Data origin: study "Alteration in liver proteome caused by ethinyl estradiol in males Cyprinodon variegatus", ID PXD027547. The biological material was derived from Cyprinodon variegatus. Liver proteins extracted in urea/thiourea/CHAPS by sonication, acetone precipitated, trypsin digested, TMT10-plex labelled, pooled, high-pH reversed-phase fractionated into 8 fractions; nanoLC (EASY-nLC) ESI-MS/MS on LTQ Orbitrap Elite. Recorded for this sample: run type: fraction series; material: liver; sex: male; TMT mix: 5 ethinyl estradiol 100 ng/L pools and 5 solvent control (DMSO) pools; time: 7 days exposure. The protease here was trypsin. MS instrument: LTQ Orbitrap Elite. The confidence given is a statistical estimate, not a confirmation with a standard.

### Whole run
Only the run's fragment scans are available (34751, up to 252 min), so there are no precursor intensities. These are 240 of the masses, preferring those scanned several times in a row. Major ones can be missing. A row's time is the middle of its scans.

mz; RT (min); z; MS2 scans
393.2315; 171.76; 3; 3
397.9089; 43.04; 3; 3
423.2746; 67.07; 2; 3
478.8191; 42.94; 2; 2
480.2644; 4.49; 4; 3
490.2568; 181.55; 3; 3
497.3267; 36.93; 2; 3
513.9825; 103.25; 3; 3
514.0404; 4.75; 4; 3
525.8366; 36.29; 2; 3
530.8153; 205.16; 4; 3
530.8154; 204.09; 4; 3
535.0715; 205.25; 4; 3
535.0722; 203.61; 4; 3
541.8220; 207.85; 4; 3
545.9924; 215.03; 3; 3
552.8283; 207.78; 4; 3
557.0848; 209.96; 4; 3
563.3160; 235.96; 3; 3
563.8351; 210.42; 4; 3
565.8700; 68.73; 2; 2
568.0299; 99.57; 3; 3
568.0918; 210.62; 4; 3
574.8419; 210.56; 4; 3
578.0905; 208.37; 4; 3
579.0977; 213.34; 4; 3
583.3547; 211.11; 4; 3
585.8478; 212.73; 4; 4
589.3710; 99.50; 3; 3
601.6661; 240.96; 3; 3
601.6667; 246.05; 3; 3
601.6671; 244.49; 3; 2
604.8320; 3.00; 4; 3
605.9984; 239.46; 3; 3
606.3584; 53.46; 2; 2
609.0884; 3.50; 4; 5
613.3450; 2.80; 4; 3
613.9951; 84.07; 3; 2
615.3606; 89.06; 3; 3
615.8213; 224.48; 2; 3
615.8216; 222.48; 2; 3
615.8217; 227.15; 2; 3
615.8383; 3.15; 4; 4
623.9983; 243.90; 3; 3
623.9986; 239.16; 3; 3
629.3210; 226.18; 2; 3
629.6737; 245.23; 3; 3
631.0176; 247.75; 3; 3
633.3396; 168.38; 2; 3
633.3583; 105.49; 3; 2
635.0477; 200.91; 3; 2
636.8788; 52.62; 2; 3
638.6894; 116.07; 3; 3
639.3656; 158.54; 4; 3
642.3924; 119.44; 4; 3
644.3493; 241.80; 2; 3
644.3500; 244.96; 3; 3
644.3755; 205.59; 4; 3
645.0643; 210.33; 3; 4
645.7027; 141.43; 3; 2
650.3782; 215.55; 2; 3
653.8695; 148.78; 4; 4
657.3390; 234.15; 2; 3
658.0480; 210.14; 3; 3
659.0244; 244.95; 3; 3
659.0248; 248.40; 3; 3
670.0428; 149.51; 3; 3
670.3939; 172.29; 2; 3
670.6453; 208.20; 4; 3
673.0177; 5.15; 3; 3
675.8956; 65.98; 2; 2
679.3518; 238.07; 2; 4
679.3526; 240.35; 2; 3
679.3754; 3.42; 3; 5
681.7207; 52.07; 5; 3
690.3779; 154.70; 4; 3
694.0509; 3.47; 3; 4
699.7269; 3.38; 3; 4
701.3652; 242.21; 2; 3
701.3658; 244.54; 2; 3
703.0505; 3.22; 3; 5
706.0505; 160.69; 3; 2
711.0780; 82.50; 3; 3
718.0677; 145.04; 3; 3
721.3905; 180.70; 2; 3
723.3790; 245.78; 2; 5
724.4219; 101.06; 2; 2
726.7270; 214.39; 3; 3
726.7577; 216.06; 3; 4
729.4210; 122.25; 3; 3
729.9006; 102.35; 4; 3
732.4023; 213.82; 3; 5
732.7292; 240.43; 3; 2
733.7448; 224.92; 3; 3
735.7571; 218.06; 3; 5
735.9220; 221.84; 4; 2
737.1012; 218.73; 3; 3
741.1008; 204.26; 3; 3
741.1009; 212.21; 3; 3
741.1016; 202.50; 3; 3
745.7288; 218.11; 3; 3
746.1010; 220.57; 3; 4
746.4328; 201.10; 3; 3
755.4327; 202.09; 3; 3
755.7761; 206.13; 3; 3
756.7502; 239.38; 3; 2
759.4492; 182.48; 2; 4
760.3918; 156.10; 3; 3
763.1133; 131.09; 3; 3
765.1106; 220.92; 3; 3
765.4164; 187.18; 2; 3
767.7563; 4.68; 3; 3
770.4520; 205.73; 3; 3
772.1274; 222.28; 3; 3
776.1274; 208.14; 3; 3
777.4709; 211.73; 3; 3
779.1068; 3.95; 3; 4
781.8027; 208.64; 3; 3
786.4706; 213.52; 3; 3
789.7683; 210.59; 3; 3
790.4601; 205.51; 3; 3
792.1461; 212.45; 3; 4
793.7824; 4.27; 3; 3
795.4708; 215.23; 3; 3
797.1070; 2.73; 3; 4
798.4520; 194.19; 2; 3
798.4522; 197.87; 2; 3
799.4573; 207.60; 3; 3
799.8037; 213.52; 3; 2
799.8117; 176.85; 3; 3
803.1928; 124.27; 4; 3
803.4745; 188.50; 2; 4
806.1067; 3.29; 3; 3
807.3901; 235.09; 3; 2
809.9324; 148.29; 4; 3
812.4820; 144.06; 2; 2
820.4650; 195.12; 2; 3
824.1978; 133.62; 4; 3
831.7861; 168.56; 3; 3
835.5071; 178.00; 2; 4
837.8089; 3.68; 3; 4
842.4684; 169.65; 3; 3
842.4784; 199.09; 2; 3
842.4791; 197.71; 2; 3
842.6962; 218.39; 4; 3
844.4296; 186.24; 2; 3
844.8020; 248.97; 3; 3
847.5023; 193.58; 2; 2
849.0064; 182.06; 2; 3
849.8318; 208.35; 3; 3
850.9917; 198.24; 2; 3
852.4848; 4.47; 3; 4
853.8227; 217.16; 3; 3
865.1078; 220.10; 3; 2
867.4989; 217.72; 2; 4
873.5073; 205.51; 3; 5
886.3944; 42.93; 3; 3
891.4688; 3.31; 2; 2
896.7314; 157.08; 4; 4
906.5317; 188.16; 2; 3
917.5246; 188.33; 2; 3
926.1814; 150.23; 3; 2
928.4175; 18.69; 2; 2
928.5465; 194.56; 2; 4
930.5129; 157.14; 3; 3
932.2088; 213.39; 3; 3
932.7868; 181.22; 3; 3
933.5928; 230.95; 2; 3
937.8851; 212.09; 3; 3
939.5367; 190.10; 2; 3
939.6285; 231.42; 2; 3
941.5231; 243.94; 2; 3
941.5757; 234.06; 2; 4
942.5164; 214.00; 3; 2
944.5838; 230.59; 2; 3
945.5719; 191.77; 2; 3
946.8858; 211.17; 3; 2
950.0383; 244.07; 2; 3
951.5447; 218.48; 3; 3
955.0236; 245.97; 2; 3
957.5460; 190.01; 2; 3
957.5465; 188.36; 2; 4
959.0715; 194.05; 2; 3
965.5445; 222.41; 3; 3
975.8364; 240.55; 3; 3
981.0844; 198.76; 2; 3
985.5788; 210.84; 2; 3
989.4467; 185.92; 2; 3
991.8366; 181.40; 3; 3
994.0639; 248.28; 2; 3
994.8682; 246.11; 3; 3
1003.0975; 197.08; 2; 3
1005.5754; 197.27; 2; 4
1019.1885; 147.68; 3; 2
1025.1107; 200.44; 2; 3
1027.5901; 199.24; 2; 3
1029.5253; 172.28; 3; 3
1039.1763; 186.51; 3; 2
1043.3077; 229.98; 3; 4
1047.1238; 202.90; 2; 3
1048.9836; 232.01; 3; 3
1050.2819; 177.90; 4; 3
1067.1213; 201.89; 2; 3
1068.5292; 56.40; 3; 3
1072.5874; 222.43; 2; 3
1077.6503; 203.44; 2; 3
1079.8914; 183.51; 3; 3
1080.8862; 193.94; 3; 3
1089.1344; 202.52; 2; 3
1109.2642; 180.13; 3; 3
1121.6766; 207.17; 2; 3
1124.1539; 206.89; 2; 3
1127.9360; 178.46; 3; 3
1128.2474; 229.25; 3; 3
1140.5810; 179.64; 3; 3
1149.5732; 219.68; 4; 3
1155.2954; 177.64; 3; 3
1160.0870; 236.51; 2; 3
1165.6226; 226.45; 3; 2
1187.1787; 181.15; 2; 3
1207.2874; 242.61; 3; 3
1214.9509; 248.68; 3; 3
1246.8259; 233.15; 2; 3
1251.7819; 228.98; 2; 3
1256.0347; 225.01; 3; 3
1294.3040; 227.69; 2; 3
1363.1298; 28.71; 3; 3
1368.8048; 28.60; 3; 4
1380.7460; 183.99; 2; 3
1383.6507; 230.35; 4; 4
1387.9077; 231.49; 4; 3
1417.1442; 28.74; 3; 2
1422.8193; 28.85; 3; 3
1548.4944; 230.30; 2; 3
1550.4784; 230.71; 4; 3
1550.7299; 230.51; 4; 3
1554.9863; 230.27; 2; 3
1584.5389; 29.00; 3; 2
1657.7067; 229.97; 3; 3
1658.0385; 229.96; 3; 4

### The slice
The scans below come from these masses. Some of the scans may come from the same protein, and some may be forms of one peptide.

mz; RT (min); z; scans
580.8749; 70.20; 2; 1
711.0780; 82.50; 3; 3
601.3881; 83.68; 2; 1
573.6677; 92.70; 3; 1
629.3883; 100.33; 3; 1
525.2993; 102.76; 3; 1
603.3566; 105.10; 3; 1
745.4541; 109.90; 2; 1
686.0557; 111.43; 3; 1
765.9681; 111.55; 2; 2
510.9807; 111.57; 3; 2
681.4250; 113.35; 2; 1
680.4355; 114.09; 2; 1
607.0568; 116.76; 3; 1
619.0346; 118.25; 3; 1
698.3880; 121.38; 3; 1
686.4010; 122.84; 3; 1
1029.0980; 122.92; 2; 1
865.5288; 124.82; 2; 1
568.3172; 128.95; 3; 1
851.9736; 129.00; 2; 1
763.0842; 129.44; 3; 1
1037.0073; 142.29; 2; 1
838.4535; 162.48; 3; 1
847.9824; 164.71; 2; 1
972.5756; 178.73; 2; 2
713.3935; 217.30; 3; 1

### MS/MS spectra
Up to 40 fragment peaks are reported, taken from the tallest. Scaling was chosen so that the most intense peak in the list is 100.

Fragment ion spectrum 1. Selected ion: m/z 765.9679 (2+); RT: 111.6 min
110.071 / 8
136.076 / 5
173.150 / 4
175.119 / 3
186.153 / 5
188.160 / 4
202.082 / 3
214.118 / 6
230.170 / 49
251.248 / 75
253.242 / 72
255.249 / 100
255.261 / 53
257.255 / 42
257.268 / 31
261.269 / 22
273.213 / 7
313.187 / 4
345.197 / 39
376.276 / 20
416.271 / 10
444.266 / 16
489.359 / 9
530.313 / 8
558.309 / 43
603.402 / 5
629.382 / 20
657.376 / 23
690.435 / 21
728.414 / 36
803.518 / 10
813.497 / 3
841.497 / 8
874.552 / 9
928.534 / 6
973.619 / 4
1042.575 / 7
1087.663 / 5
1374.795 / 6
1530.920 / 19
ID: (+229.16)-DVNVAISNIK(+229.16)
Posterior probability: 99%
Source protein: a variant or close relative of Tubulin alpha chain (A0A3Q2CGU9)
Peak identities:
y1	376.276
y2	489.359
y3	603.402
y4	690.435
y5	803.518
y6	874.552
y7	973.619
y8	1087.663
b1	345.197
b2	444.266
b3	558.309
b4	657.376
b5	728.414
b6	841.497
b7	928.534
b8	1042.575
a2	416.271
a3	530.313
a4	629.382
a6	813.497
prec	1530.920
internal VNV	313.187
cleaved tag	230.170

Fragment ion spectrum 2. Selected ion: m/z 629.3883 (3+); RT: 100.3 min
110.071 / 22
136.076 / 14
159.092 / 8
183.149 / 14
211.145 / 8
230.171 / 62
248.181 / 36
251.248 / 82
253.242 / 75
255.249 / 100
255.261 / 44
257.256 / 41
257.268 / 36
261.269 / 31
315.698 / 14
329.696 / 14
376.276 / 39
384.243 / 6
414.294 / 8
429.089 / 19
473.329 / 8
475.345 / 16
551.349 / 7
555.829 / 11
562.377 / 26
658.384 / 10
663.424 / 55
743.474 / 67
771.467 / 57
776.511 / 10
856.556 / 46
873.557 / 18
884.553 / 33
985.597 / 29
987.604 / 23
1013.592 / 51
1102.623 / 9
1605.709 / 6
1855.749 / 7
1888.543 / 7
ID: (+229.16)-RGQSLIEPLTSVK(+229.16)
Posterior probability: 99%
Source protein: Ubiquinol-cytochrome c reductase core protein 2a (A0A3Q2G269)
Peak identities:
y1	376.276
y2	475.345
y3	562.377
y4	663.424
y5	776.511
y6	873.557
b4	658.384
b4²⁺	329.696
b5	771.467
b6	884.553
b7	1013.592
b8²⁺	555.829
a5	743.474
a6	856.556
a7	985.597
cleaved tag	230.171

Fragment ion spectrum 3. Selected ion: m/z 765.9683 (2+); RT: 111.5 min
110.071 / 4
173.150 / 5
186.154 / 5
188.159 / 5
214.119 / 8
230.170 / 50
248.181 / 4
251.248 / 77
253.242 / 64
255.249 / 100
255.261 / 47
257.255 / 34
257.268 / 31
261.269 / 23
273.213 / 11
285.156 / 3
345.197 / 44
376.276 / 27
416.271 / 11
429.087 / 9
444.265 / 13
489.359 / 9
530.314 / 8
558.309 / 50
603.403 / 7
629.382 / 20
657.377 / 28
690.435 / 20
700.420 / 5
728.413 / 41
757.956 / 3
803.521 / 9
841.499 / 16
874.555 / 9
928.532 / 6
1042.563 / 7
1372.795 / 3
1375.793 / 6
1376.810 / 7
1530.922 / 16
Same precursor as scan 1 and at about the same time. The peaks in common include that scan's b7, b8, y1, y2, y3, y4, y5 and y6.
ID: (+229.16)-DVNVAISNIK(+229.16)
Posterior probability: 99%
Source protein: a variant or close relative of Tubulin alpha chain (A0A3Q2CGU9)
Peak identities:
y1	376.276
y2	489.359
y3	603.403
y4	690.435
y5	803.521
y6	874.555
b1	345.197
b2	444.265
b3	558.309
b4	657.377
b5	728.413
b6	841.499
b7	928.532
b8	1042.563
a2	416.271
a3	530.314
a4	629.382
a5	700.420
prec	1530.922
internal NVA	285.156
cleaved tag	230.170

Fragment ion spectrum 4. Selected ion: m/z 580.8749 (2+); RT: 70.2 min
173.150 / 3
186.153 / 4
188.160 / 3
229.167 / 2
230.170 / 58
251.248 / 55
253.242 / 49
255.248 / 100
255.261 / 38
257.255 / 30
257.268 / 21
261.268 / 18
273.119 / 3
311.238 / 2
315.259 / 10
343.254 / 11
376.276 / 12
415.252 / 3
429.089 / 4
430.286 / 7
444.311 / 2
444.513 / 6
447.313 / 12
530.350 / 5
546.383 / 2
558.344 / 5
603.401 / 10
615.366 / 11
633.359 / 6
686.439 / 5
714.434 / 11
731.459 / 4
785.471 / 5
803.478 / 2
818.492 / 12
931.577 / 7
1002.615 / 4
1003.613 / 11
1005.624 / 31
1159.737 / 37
ID: (+229.16)-LSQGVAK(+229.16)
Posterior probability: 99%
Source protein: Ubiquinol-cytochrome c reductase core protein 2a (A0A3Q2G269)
Peak identities:
y1	376.276
y2	447.313
y3	546.383
y4	603.401
y5	731.459
y6	818.492
b1	343.254
b2	430.286
b3	558.344
b4	615.366
b5	714.434
b6	785.471
a1	315.259
a3	530.350
a5	686.439
cleaved tag	230.170

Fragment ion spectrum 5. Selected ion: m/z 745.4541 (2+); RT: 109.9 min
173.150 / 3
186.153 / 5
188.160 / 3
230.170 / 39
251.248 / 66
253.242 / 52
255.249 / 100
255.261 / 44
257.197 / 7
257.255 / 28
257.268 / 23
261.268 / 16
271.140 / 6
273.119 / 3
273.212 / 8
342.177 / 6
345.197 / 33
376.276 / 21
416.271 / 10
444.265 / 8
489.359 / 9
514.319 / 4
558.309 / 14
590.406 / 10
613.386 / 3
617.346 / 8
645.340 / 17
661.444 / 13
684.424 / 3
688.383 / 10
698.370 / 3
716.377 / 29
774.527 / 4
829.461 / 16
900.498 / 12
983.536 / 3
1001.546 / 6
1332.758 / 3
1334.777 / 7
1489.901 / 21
ID: (+229.16)-DVNSAIATIK(+229.16)
Posterior probability: 99%
Source protein: Tubulin alpha chain (A0A3Q2CGU9)
Peak identities:
y1	376.276
y2	489.359
y3	590.406
y4	661.444
y5	774.527
b1	345.197
b2	444.265
b3	558.309
b4	645.340
b5	716.377
b6	829.461
b7	900.498
b8	1001.546
b5-H2O	698.370
b8-H2O	983.536
a2	416.271
a4	617.346
a5	688.383
prec	1489.901
internal NSA	273.119
cleaved tag	230.170

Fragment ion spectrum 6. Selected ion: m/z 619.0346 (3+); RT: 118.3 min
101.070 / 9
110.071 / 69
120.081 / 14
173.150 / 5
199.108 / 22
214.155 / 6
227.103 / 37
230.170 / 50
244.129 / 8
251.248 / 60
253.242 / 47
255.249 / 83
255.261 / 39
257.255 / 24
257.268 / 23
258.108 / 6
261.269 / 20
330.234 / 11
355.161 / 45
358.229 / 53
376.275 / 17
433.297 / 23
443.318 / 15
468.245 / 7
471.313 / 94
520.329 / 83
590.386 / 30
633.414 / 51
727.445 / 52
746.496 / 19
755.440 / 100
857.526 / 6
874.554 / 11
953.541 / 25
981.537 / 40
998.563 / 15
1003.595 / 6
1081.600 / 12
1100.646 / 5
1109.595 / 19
ID: (+229.16)-QLFHPEQLISGK(+229.16)
Posterior probability: 99%
Source protein: a variant or close relative of Tubulin alpha chain (A0A3Q2CGU9)
Peak identities:
y1	376.275
y2	433.297
y3	520.329
y4	633.414
y5	746.496
y6	874.554
y7	1003.595
y8	1100.646
b1	358.229
b2	471.313
b4	755.440
b6	981.537
b7	1109.595
y6-NH3	857.526
a1	330.234
a2	443.318
a3	590.386
a4	727.445
a6	953.541
a7	1081.600
internal PE-CO	199.108
internal PE	227.103
internal EQ	258.108
internal PEQ	355.161
internal PEQL	468.245
immonium Q	101.070
immonium H	110.071
immonium F	120.081
cleaved tag	230.170

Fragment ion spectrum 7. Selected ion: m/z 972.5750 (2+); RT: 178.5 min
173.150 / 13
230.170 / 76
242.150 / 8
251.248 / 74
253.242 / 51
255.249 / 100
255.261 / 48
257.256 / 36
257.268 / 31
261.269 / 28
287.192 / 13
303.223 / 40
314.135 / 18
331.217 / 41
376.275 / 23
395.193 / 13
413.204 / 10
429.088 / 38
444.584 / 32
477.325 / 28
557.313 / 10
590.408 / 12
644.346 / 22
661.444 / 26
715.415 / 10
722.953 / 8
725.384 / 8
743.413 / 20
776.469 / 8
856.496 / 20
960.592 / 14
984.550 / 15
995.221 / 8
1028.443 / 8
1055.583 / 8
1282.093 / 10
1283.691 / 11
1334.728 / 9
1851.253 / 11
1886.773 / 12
ID: (+229.16)-TPESVLQAIDAITK(+229.16)
Posterior probability: 99%
Source protein: Ubiquinol-cytochrome c reductase core protein 2a (A0A3Q2G269)
Peak identities:
y1	376.275
y2	477.325
y3	590.408
y4	661.444
y5	776.469
y7	960.592
b1	331.217
b3	557.313
b4	644.346
b5	743.413
b6	856.496
b7	984.550
b8	1055.583
b10	1283.691
a1	303.223
a5	715.415
internal PES	314.135
internal PESV	413.204
cleaved tag	230.170

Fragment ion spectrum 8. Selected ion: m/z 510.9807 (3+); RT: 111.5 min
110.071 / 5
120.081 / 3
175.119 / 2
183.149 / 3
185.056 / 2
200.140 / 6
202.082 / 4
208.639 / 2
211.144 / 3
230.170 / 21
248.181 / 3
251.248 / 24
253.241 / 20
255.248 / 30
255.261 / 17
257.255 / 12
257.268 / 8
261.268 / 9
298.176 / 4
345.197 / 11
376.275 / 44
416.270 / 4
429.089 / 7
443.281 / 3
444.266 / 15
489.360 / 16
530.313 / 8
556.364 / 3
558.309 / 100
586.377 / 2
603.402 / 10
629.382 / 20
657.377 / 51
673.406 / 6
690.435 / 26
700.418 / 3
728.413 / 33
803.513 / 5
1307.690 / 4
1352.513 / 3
The same neutral mass as scan 1, at another charge and at about the same time. The peaks in common include scan 1's b3, b4, b5, y1, y2, y3, y4 and y5.
ID: (+229.16)-DVNVAISNIK(+229.16)
Posterior probability: 99%
Source protein: a variant or close relative of Tubulin alpha chain (A0A3Q2CGU9)
Peak identities:
y1	376.275
y2	489.360
y3	603.402
y4	690.435
y5	803.513
b1	345.197
b2	444.266
b3	558.309
b4	657.377
b5	728.413
y3-NH3	586.377
y4-NH3	673.406
a2	416.270
a3	530.313
a4	629.382
a5	700.418
internal SN	202.082
cleaved tag	230.170

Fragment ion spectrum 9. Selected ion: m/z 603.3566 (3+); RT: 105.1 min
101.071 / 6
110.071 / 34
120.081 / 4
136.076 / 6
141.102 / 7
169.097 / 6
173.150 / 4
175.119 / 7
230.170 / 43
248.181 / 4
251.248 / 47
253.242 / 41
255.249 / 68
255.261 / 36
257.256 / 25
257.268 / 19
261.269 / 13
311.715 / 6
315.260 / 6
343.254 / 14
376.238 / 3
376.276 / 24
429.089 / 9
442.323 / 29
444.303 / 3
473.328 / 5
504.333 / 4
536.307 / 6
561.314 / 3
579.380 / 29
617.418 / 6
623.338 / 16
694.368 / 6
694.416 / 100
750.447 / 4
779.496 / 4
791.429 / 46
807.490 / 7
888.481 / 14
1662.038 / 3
ID: (+229.16)-LVHDLIPPASC(+57.02)K(+229.16)
Posterior probability: 99%
Source protein: 5'-nucleotidase domain containing 2 (A0A3Q2DHY9)
Peak identities:
y1	376.276
y2	536.307
y3	623.338
y5	791.429
y6	888.481
b1	343.254
b2	442.323
b3	579.380
b5	807.490
a1	315.260
a5	779.496
internal PA-CO	141.102
internal PA	169.097
immonium H	110.071
cleaved tag	230.170

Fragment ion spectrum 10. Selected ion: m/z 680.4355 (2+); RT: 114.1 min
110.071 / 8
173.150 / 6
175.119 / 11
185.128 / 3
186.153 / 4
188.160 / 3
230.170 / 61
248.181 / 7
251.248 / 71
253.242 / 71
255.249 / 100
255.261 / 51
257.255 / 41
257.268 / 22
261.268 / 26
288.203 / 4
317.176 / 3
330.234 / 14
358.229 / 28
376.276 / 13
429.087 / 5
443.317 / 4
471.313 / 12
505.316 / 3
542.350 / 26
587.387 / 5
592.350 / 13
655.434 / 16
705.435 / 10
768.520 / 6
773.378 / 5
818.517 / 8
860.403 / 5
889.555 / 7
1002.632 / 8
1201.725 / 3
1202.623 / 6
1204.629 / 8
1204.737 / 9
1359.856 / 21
ID: (+229.16)-QLALLSEK(+229.16)
Posterior probability: 99%
Source protein: Glycolipid transfer protein domain containing 2b (A0A3Q2EFB1)
Peak identities:
y1	376.276
y2	505.316
y3	592.350
y4	705.435
y5	818.517
y6	889.555
y7	1002.632
b1	358.229
b2	471.313
b3	542.350
b4	655.434
b5	768.520
a1	330.234
a2	443.317
prec	1359.856
cleaved tag	230.170

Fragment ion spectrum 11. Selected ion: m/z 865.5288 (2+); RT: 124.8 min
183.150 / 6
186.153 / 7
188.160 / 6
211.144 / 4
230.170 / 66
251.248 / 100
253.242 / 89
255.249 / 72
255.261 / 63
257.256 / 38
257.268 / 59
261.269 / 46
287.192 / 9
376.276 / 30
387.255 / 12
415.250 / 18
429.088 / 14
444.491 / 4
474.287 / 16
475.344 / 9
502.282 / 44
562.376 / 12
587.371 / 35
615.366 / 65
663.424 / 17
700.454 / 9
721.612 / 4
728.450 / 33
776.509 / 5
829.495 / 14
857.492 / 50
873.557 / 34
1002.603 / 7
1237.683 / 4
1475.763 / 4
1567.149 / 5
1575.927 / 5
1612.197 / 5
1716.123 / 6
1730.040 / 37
Against scan 2, the neutral mass is about 156.10 Da lighter. Recurring here: that scan's y1, y2, y3, y4, y5 and y6. Shifted by that mass: scan 2's b4 to 502.282 (b3 here), b5 to 615.366 (b4 here), b6 to 728.450 (b5 here), b7 to 857.492 (b6 here).
ID: (+229.16)-GQSLIEPLTSVK(+229.16)
Posterior probability: 99%
Source protein: Ubiquinol-cytochrome c reductase core protein 2a (A0A3Q2G269)
Peak identities:
y1	376.276
y2	475.344
y3	562.376
y4	663.424
y5	776.509
y6	873.557
y7	1002.603
b1	287.192
b2	415.250
b3	502.282
b4	615.366
b5	728.450
b6	857.492
a2	387.255
a3	474.287
a4	587.371
a5	700.454
a6	829.495
prec	1730.040
cleaved tag	230.170

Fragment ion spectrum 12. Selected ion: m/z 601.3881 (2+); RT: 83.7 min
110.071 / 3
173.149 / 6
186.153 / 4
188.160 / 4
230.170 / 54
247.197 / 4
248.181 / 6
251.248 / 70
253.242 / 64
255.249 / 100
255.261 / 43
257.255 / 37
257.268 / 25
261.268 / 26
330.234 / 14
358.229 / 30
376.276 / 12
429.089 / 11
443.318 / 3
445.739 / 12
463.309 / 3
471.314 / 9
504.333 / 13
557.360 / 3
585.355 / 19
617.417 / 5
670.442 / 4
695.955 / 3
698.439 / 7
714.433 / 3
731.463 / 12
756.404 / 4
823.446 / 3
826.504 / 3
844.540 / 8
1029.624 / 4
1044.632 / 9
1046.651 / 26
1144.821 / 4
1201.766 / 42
ID: (+229.16)-QIGGLQK(+229.16)
Posterior probability: 98%
Source protein: PTB domain-containing engulfment adapter protein 1 (A0A3Q2GR13)
Peak identities:
y1	376.276
y2	504.333
y3	617.417
y5	731.463
y6	844.540
b1	358.229
b2	471.314
b4	585.355
b5	698.439
b6	826.504
y5-NH3	714.433
a1	330.234
a2	443.318
a4	557.360
a5	670.442
prec	1201.766
cleaved tag	230.170

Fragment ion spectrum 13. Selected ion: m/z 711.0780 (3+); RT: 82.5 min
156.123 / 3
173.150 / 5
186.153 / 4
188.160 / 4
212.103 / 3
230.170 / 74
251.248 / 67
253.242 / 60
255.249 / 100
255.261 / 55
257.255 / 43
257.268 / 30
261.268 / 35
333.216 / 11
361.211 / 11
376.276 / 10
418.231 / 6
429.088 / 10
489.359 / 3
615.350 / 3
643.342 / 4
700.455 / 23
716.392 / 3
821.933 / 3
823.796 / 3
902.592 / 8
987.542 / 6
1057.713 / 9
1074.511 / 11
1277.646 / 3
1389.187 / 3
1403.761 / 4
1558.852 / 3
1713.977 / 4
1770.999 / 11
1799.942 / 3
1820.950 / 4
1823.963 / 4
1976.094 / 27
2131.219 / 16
ID: (+229.16)-MGPGATASGDK(+229.16)PNLK(+229.16)
Posterior probability: 99%
Source protein: Ras-related protein Rab-1A-like (A0A3Q2EED1)
Peak identities:
y1	376.276
y2	489.359
y4	700.455
y5	1057.713
y13	1713.977
y14	1770.999
b1	361.211
b2	418.231
b5	643.342
b10	1074.511
b11²⁺	716.392
b13²⁺	821.933
a1	333.216
a5	615.350
prec	2131.219
cleaved tag	230.170

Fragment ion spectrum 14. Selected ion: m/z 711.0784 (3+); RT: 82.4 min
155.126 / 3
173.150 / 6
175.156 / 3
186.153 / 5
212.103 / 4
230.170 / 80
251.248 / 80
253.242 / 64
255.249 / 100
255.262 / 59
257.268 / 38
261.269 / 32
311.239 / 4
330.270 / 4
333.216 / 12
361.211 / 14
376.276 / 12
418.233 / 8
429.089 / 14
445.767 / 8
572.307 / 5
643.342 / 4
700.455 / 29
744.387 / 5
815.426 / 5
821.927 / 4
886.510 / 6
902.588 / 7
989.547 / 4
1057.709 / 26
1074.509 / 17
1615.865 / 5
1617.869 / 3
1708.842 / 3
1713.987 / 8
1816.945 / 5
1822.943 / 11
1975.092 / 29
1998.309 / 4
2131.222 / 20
The same precursor as scan 13 and at about the same time. Shared peaks include scan 13's b2, b5, b10, b13²⁺, y1, y4, y5 and y13.
ID: (+229.16)-MGPGATASGDK(+229.16)PNLK(+229.16)
Posterior probability: 99%
Source protein: Ras-related protein Rab-1A-like (A0A3Q2EED1)
Peak identities:
y1	376.276
y4	700.455
y5	1057.709
y13	1713.987
b1	361.211
b2	418.233
b4	572.307
b5	643.342
b6	744.387
b7	815.426
b10	1074.509
b13²⁺	821.927
a1	333.216
prec	2131.222
cleaved tag	230.170

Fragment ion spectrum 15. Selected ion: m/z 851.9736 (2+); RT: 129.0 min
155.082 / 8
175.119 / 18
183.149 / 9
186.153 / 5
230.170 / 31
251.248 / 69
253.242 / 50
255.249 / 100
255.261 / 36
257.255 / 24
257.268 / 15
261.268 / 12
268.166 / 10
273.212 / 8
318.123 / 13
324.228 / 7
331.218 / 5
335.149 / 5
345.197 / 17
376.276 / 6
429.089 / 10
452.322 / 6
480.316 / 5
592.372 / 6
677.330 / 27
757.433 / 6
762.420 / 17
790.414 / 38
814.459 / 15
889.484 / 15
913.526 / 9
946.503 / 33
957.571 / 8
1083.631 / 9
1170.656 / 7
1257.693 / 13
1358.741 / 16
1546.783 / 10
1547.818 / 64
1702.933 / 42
ID: (+229.16)-DTSSGLVGPLLVC(+57.02)R
Posterior probability: 99%
Source protein: ferroxidase (A0A3Q2CWC1)
Peak identities:
y1	175.119
y2	335.149
y6	757.433
y7	814.459
y8	913.526
y10	1083.631
y11	1170.656
y12	1257.693
y13	1358.741
b1	345.197
b5	677.330
b6	790.414
b7	889.484
b8	946.503
y2-NH3	318.123
a6	762.420
prec	1702.933
internal GPL	268.166
internal PLL	324.228
cleaved tag	230.170

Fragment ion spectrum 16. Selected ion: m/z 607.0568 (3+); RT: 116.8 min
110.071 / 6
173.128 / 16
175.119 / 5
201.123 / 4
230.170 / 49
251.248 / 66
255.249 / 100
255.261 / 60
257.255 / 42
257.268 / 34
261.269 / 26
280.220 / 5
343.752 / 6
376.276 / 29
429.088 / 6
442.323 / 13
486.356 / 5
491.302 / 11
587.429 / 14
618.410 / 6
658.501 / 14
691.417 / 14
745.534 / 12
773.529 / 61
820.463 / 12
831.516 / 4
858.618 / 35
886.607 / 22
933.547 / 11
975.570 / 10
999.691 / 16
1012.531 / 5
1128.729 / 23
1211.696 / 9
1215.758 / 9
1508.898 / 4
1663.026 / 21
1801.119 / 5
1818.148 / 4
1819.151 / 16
ID: (+229.16)-K(+229.16)VSILESLDK(+229.16)
Posterior probability: 99%
Source protein: cAMP-dependent protein kinase type I-alpha regulatory subunit (A0A3Q2EGF4)
Peak identities:
y1	376.276
y2	491.302
y4	691.417
y5	820.463
y6	933.547
b1	587.429
b2²⁺	343.752
b3	773.529
b4	886.607
b5	999.691
b6	1128.729
b7	1215.758
a2	658.501
a3	745.534
a4	858.618
prec	1819.151
cleaved tag	230.170

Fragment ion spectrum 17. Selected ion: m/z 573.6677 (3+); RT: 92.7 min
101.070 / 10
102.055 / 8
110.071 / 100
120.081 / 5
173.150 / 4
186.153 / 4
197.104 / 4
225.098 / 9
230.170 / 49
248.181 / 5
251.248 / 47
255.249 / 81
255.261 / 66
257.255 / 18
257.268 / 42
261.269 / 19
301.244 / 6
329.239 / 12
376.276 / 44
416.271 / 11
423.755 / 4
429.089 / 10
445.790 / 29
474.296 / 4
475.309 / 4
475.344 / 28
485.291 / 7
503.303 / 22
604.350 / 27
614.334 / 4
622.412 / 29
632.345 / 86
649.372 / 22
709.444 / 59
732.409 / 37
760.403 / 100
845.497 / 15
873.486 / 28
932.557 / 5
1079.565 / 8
ID: (+229.16)-VSSEQLHSFVK(+229.16)
Posterior probability: 99%
Source protein: Ubiquinol-cytochrome c reductase core protein 2a (A0A3Q2G269)
Peak identities:
y1	376.276
y2	475.344
y3	622.412
y4	709.444
y5²⁺	423.755
b1	329.239
b2	416.271
b3	503.303
b4	632.345
b5	760.403
b6	873.486
b3-H2O	485.291
b4-H2O	614.334
b8-H2O	1079.565
a1	301.244
a3	475.309
a4	604.350
a5	732.409
a6	845.497
internal HS-CO	197.104
internal HS	225.098
immonium Q	101.070
immonium E	102.055
immonium H	110.071
immonium F	120.081
cleaved tag	230.170

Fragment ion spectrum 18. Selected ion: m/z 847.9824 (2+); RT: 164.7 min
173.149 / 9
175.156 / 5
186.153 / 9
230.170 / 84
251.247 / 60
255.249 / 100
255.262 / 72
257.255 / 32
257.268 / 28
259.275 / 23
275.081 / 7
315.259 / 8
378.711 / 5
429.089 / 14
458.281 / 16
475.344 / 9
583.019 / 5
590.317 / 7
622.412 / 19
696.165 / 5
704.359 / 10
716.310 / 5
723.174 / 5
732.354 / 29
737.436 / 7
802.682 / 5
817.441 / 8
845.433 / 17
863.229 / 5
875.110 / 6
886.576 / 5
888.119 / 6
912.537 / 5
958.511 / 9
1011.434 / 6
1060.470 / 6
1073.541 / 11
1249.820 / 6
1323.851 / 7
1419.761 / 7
ID: (+229.16)-IDC(+57.02)NLLDFK(+229.16)V
Posterior probability: 99%
Source protein: V-type proton ATPase subunit C (ATP6V1C1, A0A3Q2EJK6)
Peak identities:
y2	475.344
y3	622.412
y4	737.436
b2	458.281
b4	732.354
b5	845.433
b6	958.511
b7	1073.541
a1	315.259
a3	590.317
a4	704.359
a5	817.441
cleaved tag	230.170

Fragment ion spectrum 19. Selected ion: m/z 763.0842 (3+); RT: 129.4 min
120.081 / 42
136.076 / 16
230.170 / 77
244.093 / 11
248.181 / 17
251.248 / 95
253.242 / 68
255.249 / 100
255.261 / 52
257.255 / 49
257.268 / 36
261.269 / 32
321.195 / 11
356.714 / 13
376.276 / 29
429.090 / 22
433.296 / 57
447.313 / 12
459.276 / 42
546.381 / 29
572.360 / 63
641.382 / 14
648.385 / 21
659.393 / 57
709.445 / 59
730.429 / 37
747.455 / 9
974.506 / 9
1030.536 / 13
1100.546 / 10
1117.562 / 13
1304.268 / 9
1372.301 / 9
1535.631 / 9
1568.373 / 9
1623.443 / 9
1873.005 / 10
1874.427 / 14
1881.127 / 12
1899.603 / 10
ID: (+229.16)-SAALSAQDGSFGGTVYLGK(+229.16)
Posterior probability: 99%
Source protein: Signal recognition particle receptor subunit beta (A0A3Q2CDM0)
Peak identities:
y1	376.276
y2	433.296
y3	546.381
y4	709.445
b3	459.276
b4	572.360
b5	659.393
b6	730.429
b9	1030.536
b10	1117.562
b5-H2O	641.382
b10-NH3	1100.546
immonium F	120.081
immonium Y	136.076
cleaved tag	230.170

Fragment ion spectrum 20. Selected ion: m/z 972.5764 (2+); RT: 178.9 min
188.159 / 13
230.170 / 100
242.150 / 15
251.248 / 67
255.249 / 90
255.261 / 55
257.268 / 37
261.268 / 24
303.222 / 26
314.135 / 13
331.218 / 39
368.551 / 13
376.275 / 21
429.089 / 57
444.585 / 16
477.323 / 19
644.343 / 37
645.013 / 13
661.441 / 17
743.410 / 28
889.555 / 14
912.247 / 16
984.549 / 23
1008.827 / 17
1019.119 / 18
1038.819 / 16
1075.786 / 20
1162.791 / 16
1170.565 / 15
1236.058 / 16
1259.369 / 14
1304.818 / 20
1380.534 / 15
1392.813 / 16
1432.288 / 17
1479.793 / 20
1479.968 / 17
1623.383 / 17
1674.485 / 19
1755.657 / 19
Same precursor as scan 7 and at about the same time. Shared peaks include scan 7's b1, b4, b5, b7, y1, y2 and y4.
ID: (+229.16)-TPESVLQAIDAITK(+229.16)
Posterior probability: 99%
Source protein: Ubiquinol-cytochrome c reductase core protein 2a (A0A3Q2G269)
Peak identities:
y1	376.275
y2	477.323
y4	661.441
y6	889.555
b1	331.218
b4	644.343
b5	743.410
b7	984.549
a1	303.222
internal PES	314.135
cleaved tag	230.170

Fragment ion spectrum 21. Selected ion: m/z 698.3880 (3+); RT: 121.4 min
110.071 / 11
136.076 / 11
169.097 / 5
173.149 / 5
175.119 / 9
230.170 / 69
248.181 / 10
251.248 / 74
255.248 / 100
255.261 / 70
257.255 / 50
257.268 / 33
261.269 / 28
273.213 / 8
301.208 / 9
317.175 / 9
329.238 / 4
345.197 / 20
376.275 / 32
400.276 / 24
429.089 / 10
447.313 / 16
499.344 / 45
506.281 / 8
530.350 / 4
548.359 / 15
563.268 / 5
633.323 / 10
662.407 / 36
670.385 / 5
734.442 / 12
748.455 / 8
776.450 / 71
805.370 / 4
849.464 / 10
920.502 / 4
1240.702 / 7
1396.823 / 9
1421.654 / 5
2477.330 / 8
ID: (+229.16)-AVVYNPATQADWTAK(+229.16)
Posterior probability: 99%
Source protein: Myosin heavy chain 10 (A0A3Q2E8X8)
Peak identities:
y1	376.275
y2	447.313
y3	548.359
y4	734.442
y5	849.464
y6	920.502
b1	301.208
b2	400.276
b3	499.344
b4	662.407
b5	776.450
y3-H2O	530.350
a1	273.213
a5	748.455
immonium Y	136.076
cleaved tag	230.170

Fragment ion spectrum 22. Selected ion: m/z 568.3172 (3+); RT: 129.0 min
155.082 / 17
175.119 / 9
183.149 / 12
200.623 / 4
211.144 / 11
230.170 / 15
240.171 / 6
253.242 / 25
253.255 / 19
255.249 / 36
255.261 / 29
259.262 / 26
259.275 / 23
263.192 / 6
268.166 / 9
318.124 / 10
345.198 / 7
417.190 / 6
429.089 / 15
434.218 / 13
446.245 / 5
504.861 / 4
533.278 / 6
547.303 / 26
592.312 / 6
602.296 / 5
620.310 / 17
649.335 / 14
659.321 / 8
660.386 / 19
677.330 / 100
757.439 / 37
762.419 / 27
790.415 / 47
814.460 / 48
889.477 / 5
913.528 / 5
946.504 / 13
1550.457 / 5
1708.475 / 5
The same neutral mass as scan 15, in a different charge state and at about the same time. Shared peaks include scan 15's b5, b6, b7, b8, y1, y6, y7 and y8.
ID: (+229.16)-DTSSGLVGPLLVC(+57.02)R
Posterior probability: 99%
Source protein: ferroxidase (A0A3Q2CWC1)
Peak identities:
y1	175.119
y3	434.218
y4	547.303
y5	660.386
y6	757.439
y7	814.460
y8	913.528
b1	345.198
b2	446.245
b3	533.278
b4	620.310
b5	677.330
b6	790.415
b7	889.477
b8	946.504
y2-NH3	318.124
y3-NH3	417.190
b4-H2O	602.296
b5-H2O	659.321
a4	592.312
a5	649.335
a6	762.419
internal GP	155.082
internal PL-CO	183.149
internal PL	211.144
internal GPL	268.166
cleaved tag	230.170

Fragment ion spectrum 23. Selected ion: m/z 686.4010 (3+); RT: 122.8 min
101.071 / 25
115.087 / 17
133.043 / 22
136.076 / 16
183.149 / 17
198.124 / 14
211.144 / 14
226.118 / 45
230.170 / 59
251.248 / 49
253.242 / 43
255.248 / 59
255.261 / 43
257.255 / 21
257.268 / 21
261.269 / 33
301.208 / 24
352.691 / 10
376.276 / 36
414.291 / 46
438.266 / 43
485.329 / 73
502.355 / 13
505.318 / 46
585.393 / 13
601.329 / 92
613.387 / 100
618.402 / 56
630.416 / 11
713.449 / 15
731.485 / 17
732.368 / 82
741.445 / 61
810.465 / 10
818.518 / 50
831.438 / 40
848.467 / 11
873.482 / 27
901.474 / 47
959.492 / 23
ID: (+229.16)-ALAQQC(+57.02)PQISIIEK(+229.16)
Posterior probability: 99%
Source protein: Ubiquinol-cytochrome c reductase core protein 2a (A0A3Q2G269)
Peak identities:
y1	376.276
y2	505.318
y3	618.402
y4	731.485
y5	818.518
b1	301.208
b2	414.291
b3	485.329
b4	613.387
b5	741.445
b6	901.474
a4	585.393
a5	713.449
a6	873.482
immonium Q	101.071
immonium C(cam)	133.043
cleaved tag	230.170

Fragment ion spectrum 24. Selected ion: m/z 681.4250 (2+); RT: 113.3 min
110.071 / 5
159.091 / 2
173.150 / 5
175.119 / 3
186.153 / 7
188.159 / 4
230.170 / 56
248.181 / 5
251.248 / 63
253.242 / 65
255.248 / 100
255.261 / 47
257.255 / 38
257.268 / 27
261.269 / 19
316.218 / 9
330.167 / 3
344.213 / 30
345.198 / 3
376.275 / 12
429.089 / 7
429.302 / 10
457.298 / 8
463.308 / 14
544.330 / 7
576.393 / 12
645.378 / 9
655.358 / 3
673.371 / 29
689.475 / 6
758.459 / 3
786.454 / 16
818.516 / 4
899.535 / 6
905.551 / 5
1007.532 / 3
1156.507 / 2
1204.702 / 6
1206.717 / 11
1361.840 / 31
ID: (+229.16)-NISEIISK(+229.16)
Posterior probability: 99%
Source protein: V-type proton ATPase subunit C (ATP6V1C1, A0A3Q2EJK6)
Peak identities:
y1	376.275
y2	463.308
y3	576.393
y4	689.475
y5	818.516
y6	905.551
b1	344.213
b2	457.298
b3	544.330
b4	673.371
b5	786.454
b6	899.535
b4-H2O	655.358
a1	316.218
a2	429.302
a4	645.378
a5	758.459
prec	1361.840
internal ISE	330.167
cleaved tag	230.170

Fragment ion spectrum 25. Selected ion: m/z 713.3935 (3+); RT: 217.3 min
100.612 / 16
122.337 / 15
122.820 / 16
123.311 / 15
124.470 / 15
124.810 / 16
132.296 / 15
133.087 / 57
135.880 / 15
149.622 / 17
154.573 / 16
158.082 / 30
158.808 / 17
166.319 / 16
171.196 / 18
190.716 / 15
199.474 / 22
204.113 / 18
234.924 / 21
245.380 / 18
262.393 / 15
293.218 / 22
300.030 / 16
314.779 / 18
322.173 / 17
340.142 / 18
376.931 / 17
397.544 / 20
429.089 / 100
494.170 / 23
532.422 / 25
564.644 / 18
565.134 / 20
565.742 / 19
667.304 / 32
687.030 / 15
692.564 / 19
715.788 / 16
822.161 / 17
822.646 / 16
ID: no peptide assigned

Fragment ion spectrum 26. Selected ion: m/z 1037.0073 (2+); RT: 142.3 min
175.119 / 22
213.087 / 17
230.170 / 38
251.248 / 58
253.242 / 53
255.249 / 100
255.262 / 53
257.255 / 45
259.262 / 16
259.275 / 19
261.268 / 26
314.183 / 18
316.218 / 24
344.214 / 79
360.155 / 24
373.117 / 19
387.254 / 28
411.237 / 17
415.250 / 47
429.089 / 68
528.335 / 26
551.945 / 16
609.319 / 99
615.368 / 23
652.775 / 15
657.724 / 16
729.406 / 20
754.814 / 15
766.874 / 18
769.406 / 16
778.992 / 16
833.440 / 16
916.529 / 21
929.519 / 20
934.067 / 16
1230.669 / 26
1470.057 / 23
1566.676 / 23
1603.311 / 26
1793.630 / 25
ID: (+229.16)-NALSNSLYC(+57.02)PDFMVGR
Posterior probability: 85%
Competing matches: other (15%)
Source protein: Ubiquinol-cytochrome c reductase core protein 2a (A0A3Q2G269)
Peak identities:
y1	175.119
y5	609.319
b1	344.214
b2	415.250
b3	528.335
b4	615.368
b5	729.406
b7	929.519
y3-NH3	314.183
a1	316.218
a2	387.254
internal PDF	360.155
internal C(+57.02)PD	373.117
cleaved tag	230.170

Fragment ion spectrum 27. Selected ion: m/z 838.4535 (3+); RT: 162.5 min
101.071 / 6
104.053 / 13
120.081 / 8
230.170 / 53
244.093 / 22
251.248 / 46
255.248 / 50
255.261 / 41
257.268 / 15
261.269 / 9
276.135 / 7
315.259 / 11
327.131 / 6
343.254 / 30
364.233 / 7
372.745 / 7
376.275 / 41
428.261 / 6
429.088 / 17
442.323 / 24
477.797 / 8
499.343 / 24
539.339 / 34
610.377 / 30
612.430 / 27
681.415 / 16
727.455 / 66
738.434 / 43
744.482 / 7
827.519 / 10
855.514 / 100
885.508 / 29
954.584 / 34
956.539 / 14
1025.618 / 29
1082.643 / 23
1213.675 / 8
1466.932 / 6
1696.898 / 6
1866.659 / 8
ID: (+229.16)-IVGLDQVAGMNETAFGAAYK(+229.16)
Posterior probability: 99%
Source protein: Myosin heavy chain 10 (A0A3Q2E8X8)
Peak identities:
y1	376.275
y2	539.339
y3	610.377
y4	681.415
y5	738.434
y6	885.508
y7	956.539
b1	343.254
b2	442.323
b3	499.343
b4	612.430
b5	727.455
b6	855.514
b7	954.584
b8	1025.618
b9	1082.643
b10	1213.675
a1	315.259
a6	827.519
internal DQ	244.093
internal AFG	276.135
immonium Q	101.071
immonium M	104.053
immonium F	120.081
cleaved tag	230.170

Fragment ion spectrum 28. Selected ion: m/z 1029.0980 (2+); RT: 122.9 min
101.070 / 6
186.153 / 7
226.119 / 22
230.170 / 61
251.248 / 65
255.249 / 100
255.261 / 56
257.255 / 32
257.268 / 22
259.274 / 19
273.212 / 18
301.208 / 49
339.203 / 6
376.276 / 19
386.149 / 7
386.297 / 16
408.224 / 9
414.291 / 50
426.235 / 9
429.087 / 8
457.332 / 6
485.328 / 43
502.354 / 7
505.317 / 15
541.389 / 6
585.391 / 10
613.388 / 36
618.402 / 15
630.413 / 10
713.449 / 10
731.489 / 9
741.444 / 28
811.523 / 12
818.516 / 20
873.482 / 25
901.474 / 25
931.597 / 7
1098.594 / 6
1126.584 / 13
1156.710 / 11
Same neutral mass as scan 23, at another charge and at about the same time. The peaks in common include scan 23's b4, b5, b6, y1, y2, y3, y4 and y5.
ID: (+229.16)-ALAQQC(+57.02)PQISIIEK(+229.16)
Posterior probability: 99%
Source protein: Ubiquinol-cytochrome c reductase core protein 2a (A0A3Q2G269)
Peak identities:
y1	376.276
y2	505.317
y3	618.402
y4	731.489
y5	818.516
y6	931.597
y8	1156.710
b1	301.208
b2	414.291
b3	485.328
b4	613.388
b5	741.444
b6	901.474
b8	1126.584
a1	273.212
a2	386.297
a3	457.332
a4	585.391
a5	713.449
a6	873.482
a8	1098.594
internal PQ	226.119
internal PQI	339.203
internal QC(+57.02)P	386.149
internal PQIS	426.235
immonium Q	101.070
cleaved tag	230.170

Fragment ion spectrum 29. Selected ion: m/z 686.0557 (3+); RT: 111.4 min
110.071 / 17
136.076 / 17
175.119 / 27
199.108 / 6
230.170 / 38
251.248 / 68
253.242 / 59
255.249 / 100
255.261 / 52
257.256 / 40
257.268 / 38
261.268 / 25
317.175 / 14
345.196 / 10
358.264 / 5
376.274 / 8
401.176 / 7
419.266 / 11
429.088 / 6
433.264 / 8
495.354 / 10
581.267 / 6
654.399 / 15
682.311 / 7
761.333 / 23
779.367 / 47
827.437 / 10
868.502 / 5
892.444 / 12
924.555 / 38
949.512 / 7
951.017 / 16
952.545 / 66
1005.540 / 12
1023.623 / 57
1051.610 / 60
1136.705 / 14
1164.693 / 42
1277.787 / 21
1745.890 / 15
ID: (+229.16)-DK(+229.16)YSVLLPTYNER
Posterior probability: 99%
Source protein: Dolichol-phosphate mannosyltransferase subunit 1 (A0A3Q2E0M9)
Peak identities:
y1	175.119
y4	581.267
y5	682.311
y6	779.367
y7	892.444
y8	1005.540
b1	345.196
b3²⁺	433.264
b4	952.545
b5	1051.610
b6	1164.693
b7	1277.787
y3-NH3	401.176
b11-NH3²⁺	868.502
a4	924.555
a5	1023.623
a6	1136.705
immonium Y	136.076
cleaved tag	230.170

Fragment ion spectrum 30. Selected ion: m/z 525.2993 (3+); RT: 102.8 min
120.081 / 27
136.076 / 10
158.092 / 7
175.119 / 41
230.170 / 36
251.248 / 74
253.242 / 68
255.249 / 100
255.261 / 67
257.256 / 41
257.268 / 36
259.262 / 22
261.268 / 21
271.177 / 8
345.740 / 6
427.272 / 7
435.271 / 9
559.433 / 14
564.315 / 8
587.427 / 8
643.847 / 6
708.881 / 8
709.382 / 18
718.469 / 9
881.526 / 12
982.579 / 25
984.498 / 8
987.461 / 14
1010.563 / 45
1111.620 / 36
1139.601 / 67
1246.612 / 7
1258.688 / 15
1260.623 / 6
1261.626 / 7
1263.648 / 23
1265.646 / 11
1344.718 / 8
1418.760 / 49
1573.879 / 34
ID: (+229.16)-K(+229.16)MYEEFLR
Posterior probability: 99%
Source protein: cAMP-dependent protein kinase type I-alpha regulatory subunit (A0A3Q2EGF4)
Peak identities:
y1	175.119
y3	435.271
y4	564.315
y7	987.461
b1	587.427
b2	718.469
b3	881.526
b6²⁺	643.847
y1-NH3	158.092
y2-NH3	271.177
a1	559.433
prec	1573.879
immonium F	120.081
immonium Y	136.076
cleaved tag	230.170

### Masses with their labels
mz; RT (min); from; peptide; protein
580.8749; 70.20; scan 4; (+229.16)-LSQGVAK(+229.16); Ubiquinol-cytochrome c reductase core protein 2a (A0A3Q2G269)
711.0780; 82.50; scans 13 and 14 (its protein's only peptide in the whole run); (+229.16)-MGPGATASGDK(+229.16)PNLK(+229.16); Ras-related protein Rab-1A-like (A0A3Q2EED1) (rests on one peptide)
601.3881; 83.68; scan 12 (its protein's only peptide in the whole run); (+229.16)-QIGGLQK(+229.16); PTB domain-containing engulfment adapter protein 1 (A0A3Q2GR13) (rests on one peptide)
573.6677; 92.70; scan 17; (+229.16)-VSSEQLHSFVK(+229.16); Ubiquinol-cytochrome c reductase core protein 2a (A0A3Q2G269)
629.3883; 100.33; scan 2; (+229.16)-RGQSLIEPLTSVK(+229.16); Ubiquinol-cytochrome c reductase core protein 2a (A0A3Q2G269)
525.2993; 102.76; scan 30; (+229.16)-K(+229.16)MYEEFLR; cAMP-dependent protein kinase type I-alpha regulatory subunit (A0A3Q2EGF4)
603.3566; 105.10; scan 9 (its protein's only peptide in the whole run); (+229.16)-LVHDLIPPASC(+57.02)K(+229.16); 5'-nucleotidase domain containing 2 (A0A3Q2DHY9) (rests on one peptide)
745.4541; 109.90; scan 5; (+229.16)-DVNSAIATIK(+229.16); Tubulin alpha chain (A0A3Q2CGU9)
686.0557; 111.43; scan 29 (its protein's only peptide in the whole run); (+229.16)-DK(+229.16)YSVLLPTYNER; Dolichol-phosphate mannosyltransferase subunit 1 (A0A3Q2E0M9) (rests on one peptide)
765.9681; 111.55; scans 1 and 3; (+229.16)-DVNVAISNIK(+229.16); a variant or close relative of Tubulin alpha chain (A0A3Q2CGU9)
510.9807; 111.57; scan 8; (+229.16)-DVNVAISNIK(+229.16); a variant or close relative of Tubulin alpha chain (A0A3Q2CGU9)
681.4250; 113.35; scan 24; (+229.16)-NISEIISK(+229.16); ATP6V1C1
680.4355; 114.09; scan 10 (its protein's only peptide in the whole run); (+229.16)-QLALLSEK(+229.16); Glycolipid transfer protein domain containing 2b (A0A3Q2EFB1) (rests on one peptide)
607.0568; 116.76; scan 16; (+229.16)-K(+229.16)VSILESLDK(+229.16); cAMP-dependent protein kinase type I-alpha regulatory subunit (A0A3Q2EGF4)
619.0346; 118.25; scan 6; (+229.16)-QLFHPEQLISGK(+229.16); a variant or close relative of Tubulin alpha chain (A0A3Q2CGU9)
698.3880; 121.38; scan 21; (+229.16)-AVVYNPATQADWTAK(+229.16); Myosin heavy chain 10 (A0A3Q2E8X8)
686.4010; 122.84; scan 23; (+229.16)-ALAQQC(+57.02)PQISIIEK(+229.16); Ubiquinol-cytochrome c reductase core protein 2a (A0A3Q2G269)
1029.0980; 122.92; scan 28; (+229.16)-ALAQQC(+57.02)PQISIIEK(+229.16); Ubiquinol-cytochrome c reductase core protein 2a (A0A3Q2G269)
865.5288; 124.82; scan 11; (+229.16)-GQSLIEPLTSVK(+229.16); Ubiquinol-cytochrome c reductase core protein 2a (A0A3Q2G269)
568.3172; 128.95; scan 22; (+229.16)-DTSSGLVGPLLVC(+57.02)R; ferroxidase (A0A3Q2CWC1)
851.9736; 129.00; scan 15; (+229.16)-DTSSGLVGPLLVC(+57.02)R; ferroxidase (A0A3Q2CWC1)
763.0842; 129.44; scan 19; (+229.16)-SAALSAQDGSFGGTVYLGK(+229.16); Signal recognition particle receptor subunit beta (A0A3Q2CDM0)
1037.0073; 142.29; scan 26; (+229.16)-NALSNSLYC(+57.02)PDFMVGR; Ubiquinol-cytochrome c reductase core protein 2a (A0A3Q2G269)
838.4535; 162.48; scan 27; (+229.16)-IVGLDQVAGMNETAFGAAYK(+229.16); Myosin heavy chain 10 (A0A3Q2E8X8)
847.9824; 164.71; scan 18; (+229.16)-IDC(+57.02)NLLDFK(+229.16)V; ATP6V1C1
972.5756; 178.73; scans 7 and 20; (+229.16)-TPESVLQAIDAITK(+229.16); Ubiquinol-cytochrome c reductase core protein 2a (A0A3Q2G269)
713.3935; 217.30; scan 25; unassigned; -

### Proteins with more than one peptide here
- Scans 1, 3, 5, 6 and 8: 3 peptides of Tubulin alpha chain (A0A3Q2CGU9) or of its close relatives.
- Scans 2, 4, 7, 11, 17, 20, 23, 26 and 28: 7 peptides of Ubiquinol-cytochrome c reductase core protein 2a (A0A3Q2G269). These scans cover residues 20-32, 169-182, 190-216, 315-321 and 414-427 of its 459 residues.
- Scans 16 and 30: 2 peptides of cAMP-dependent protein kinase type I-alpha regulatory subunit (A0A3Q2EGF4). These scans cover residues 243-260 of its 380 residues.
- Scans 18 and 24: 2 peptides of V-type proton ATPase subunit C (ATP6V1C1, A0A3Q2EJK6). These scans cover residues 120-127 and 374-383 of its 383 residues.
- Scans 21 and 27: 2 peptides of Myosin heavy chain 10 (A0A3Q2E8X8). These scans cover residues 19-33 and 625-644 of its 1979 residues.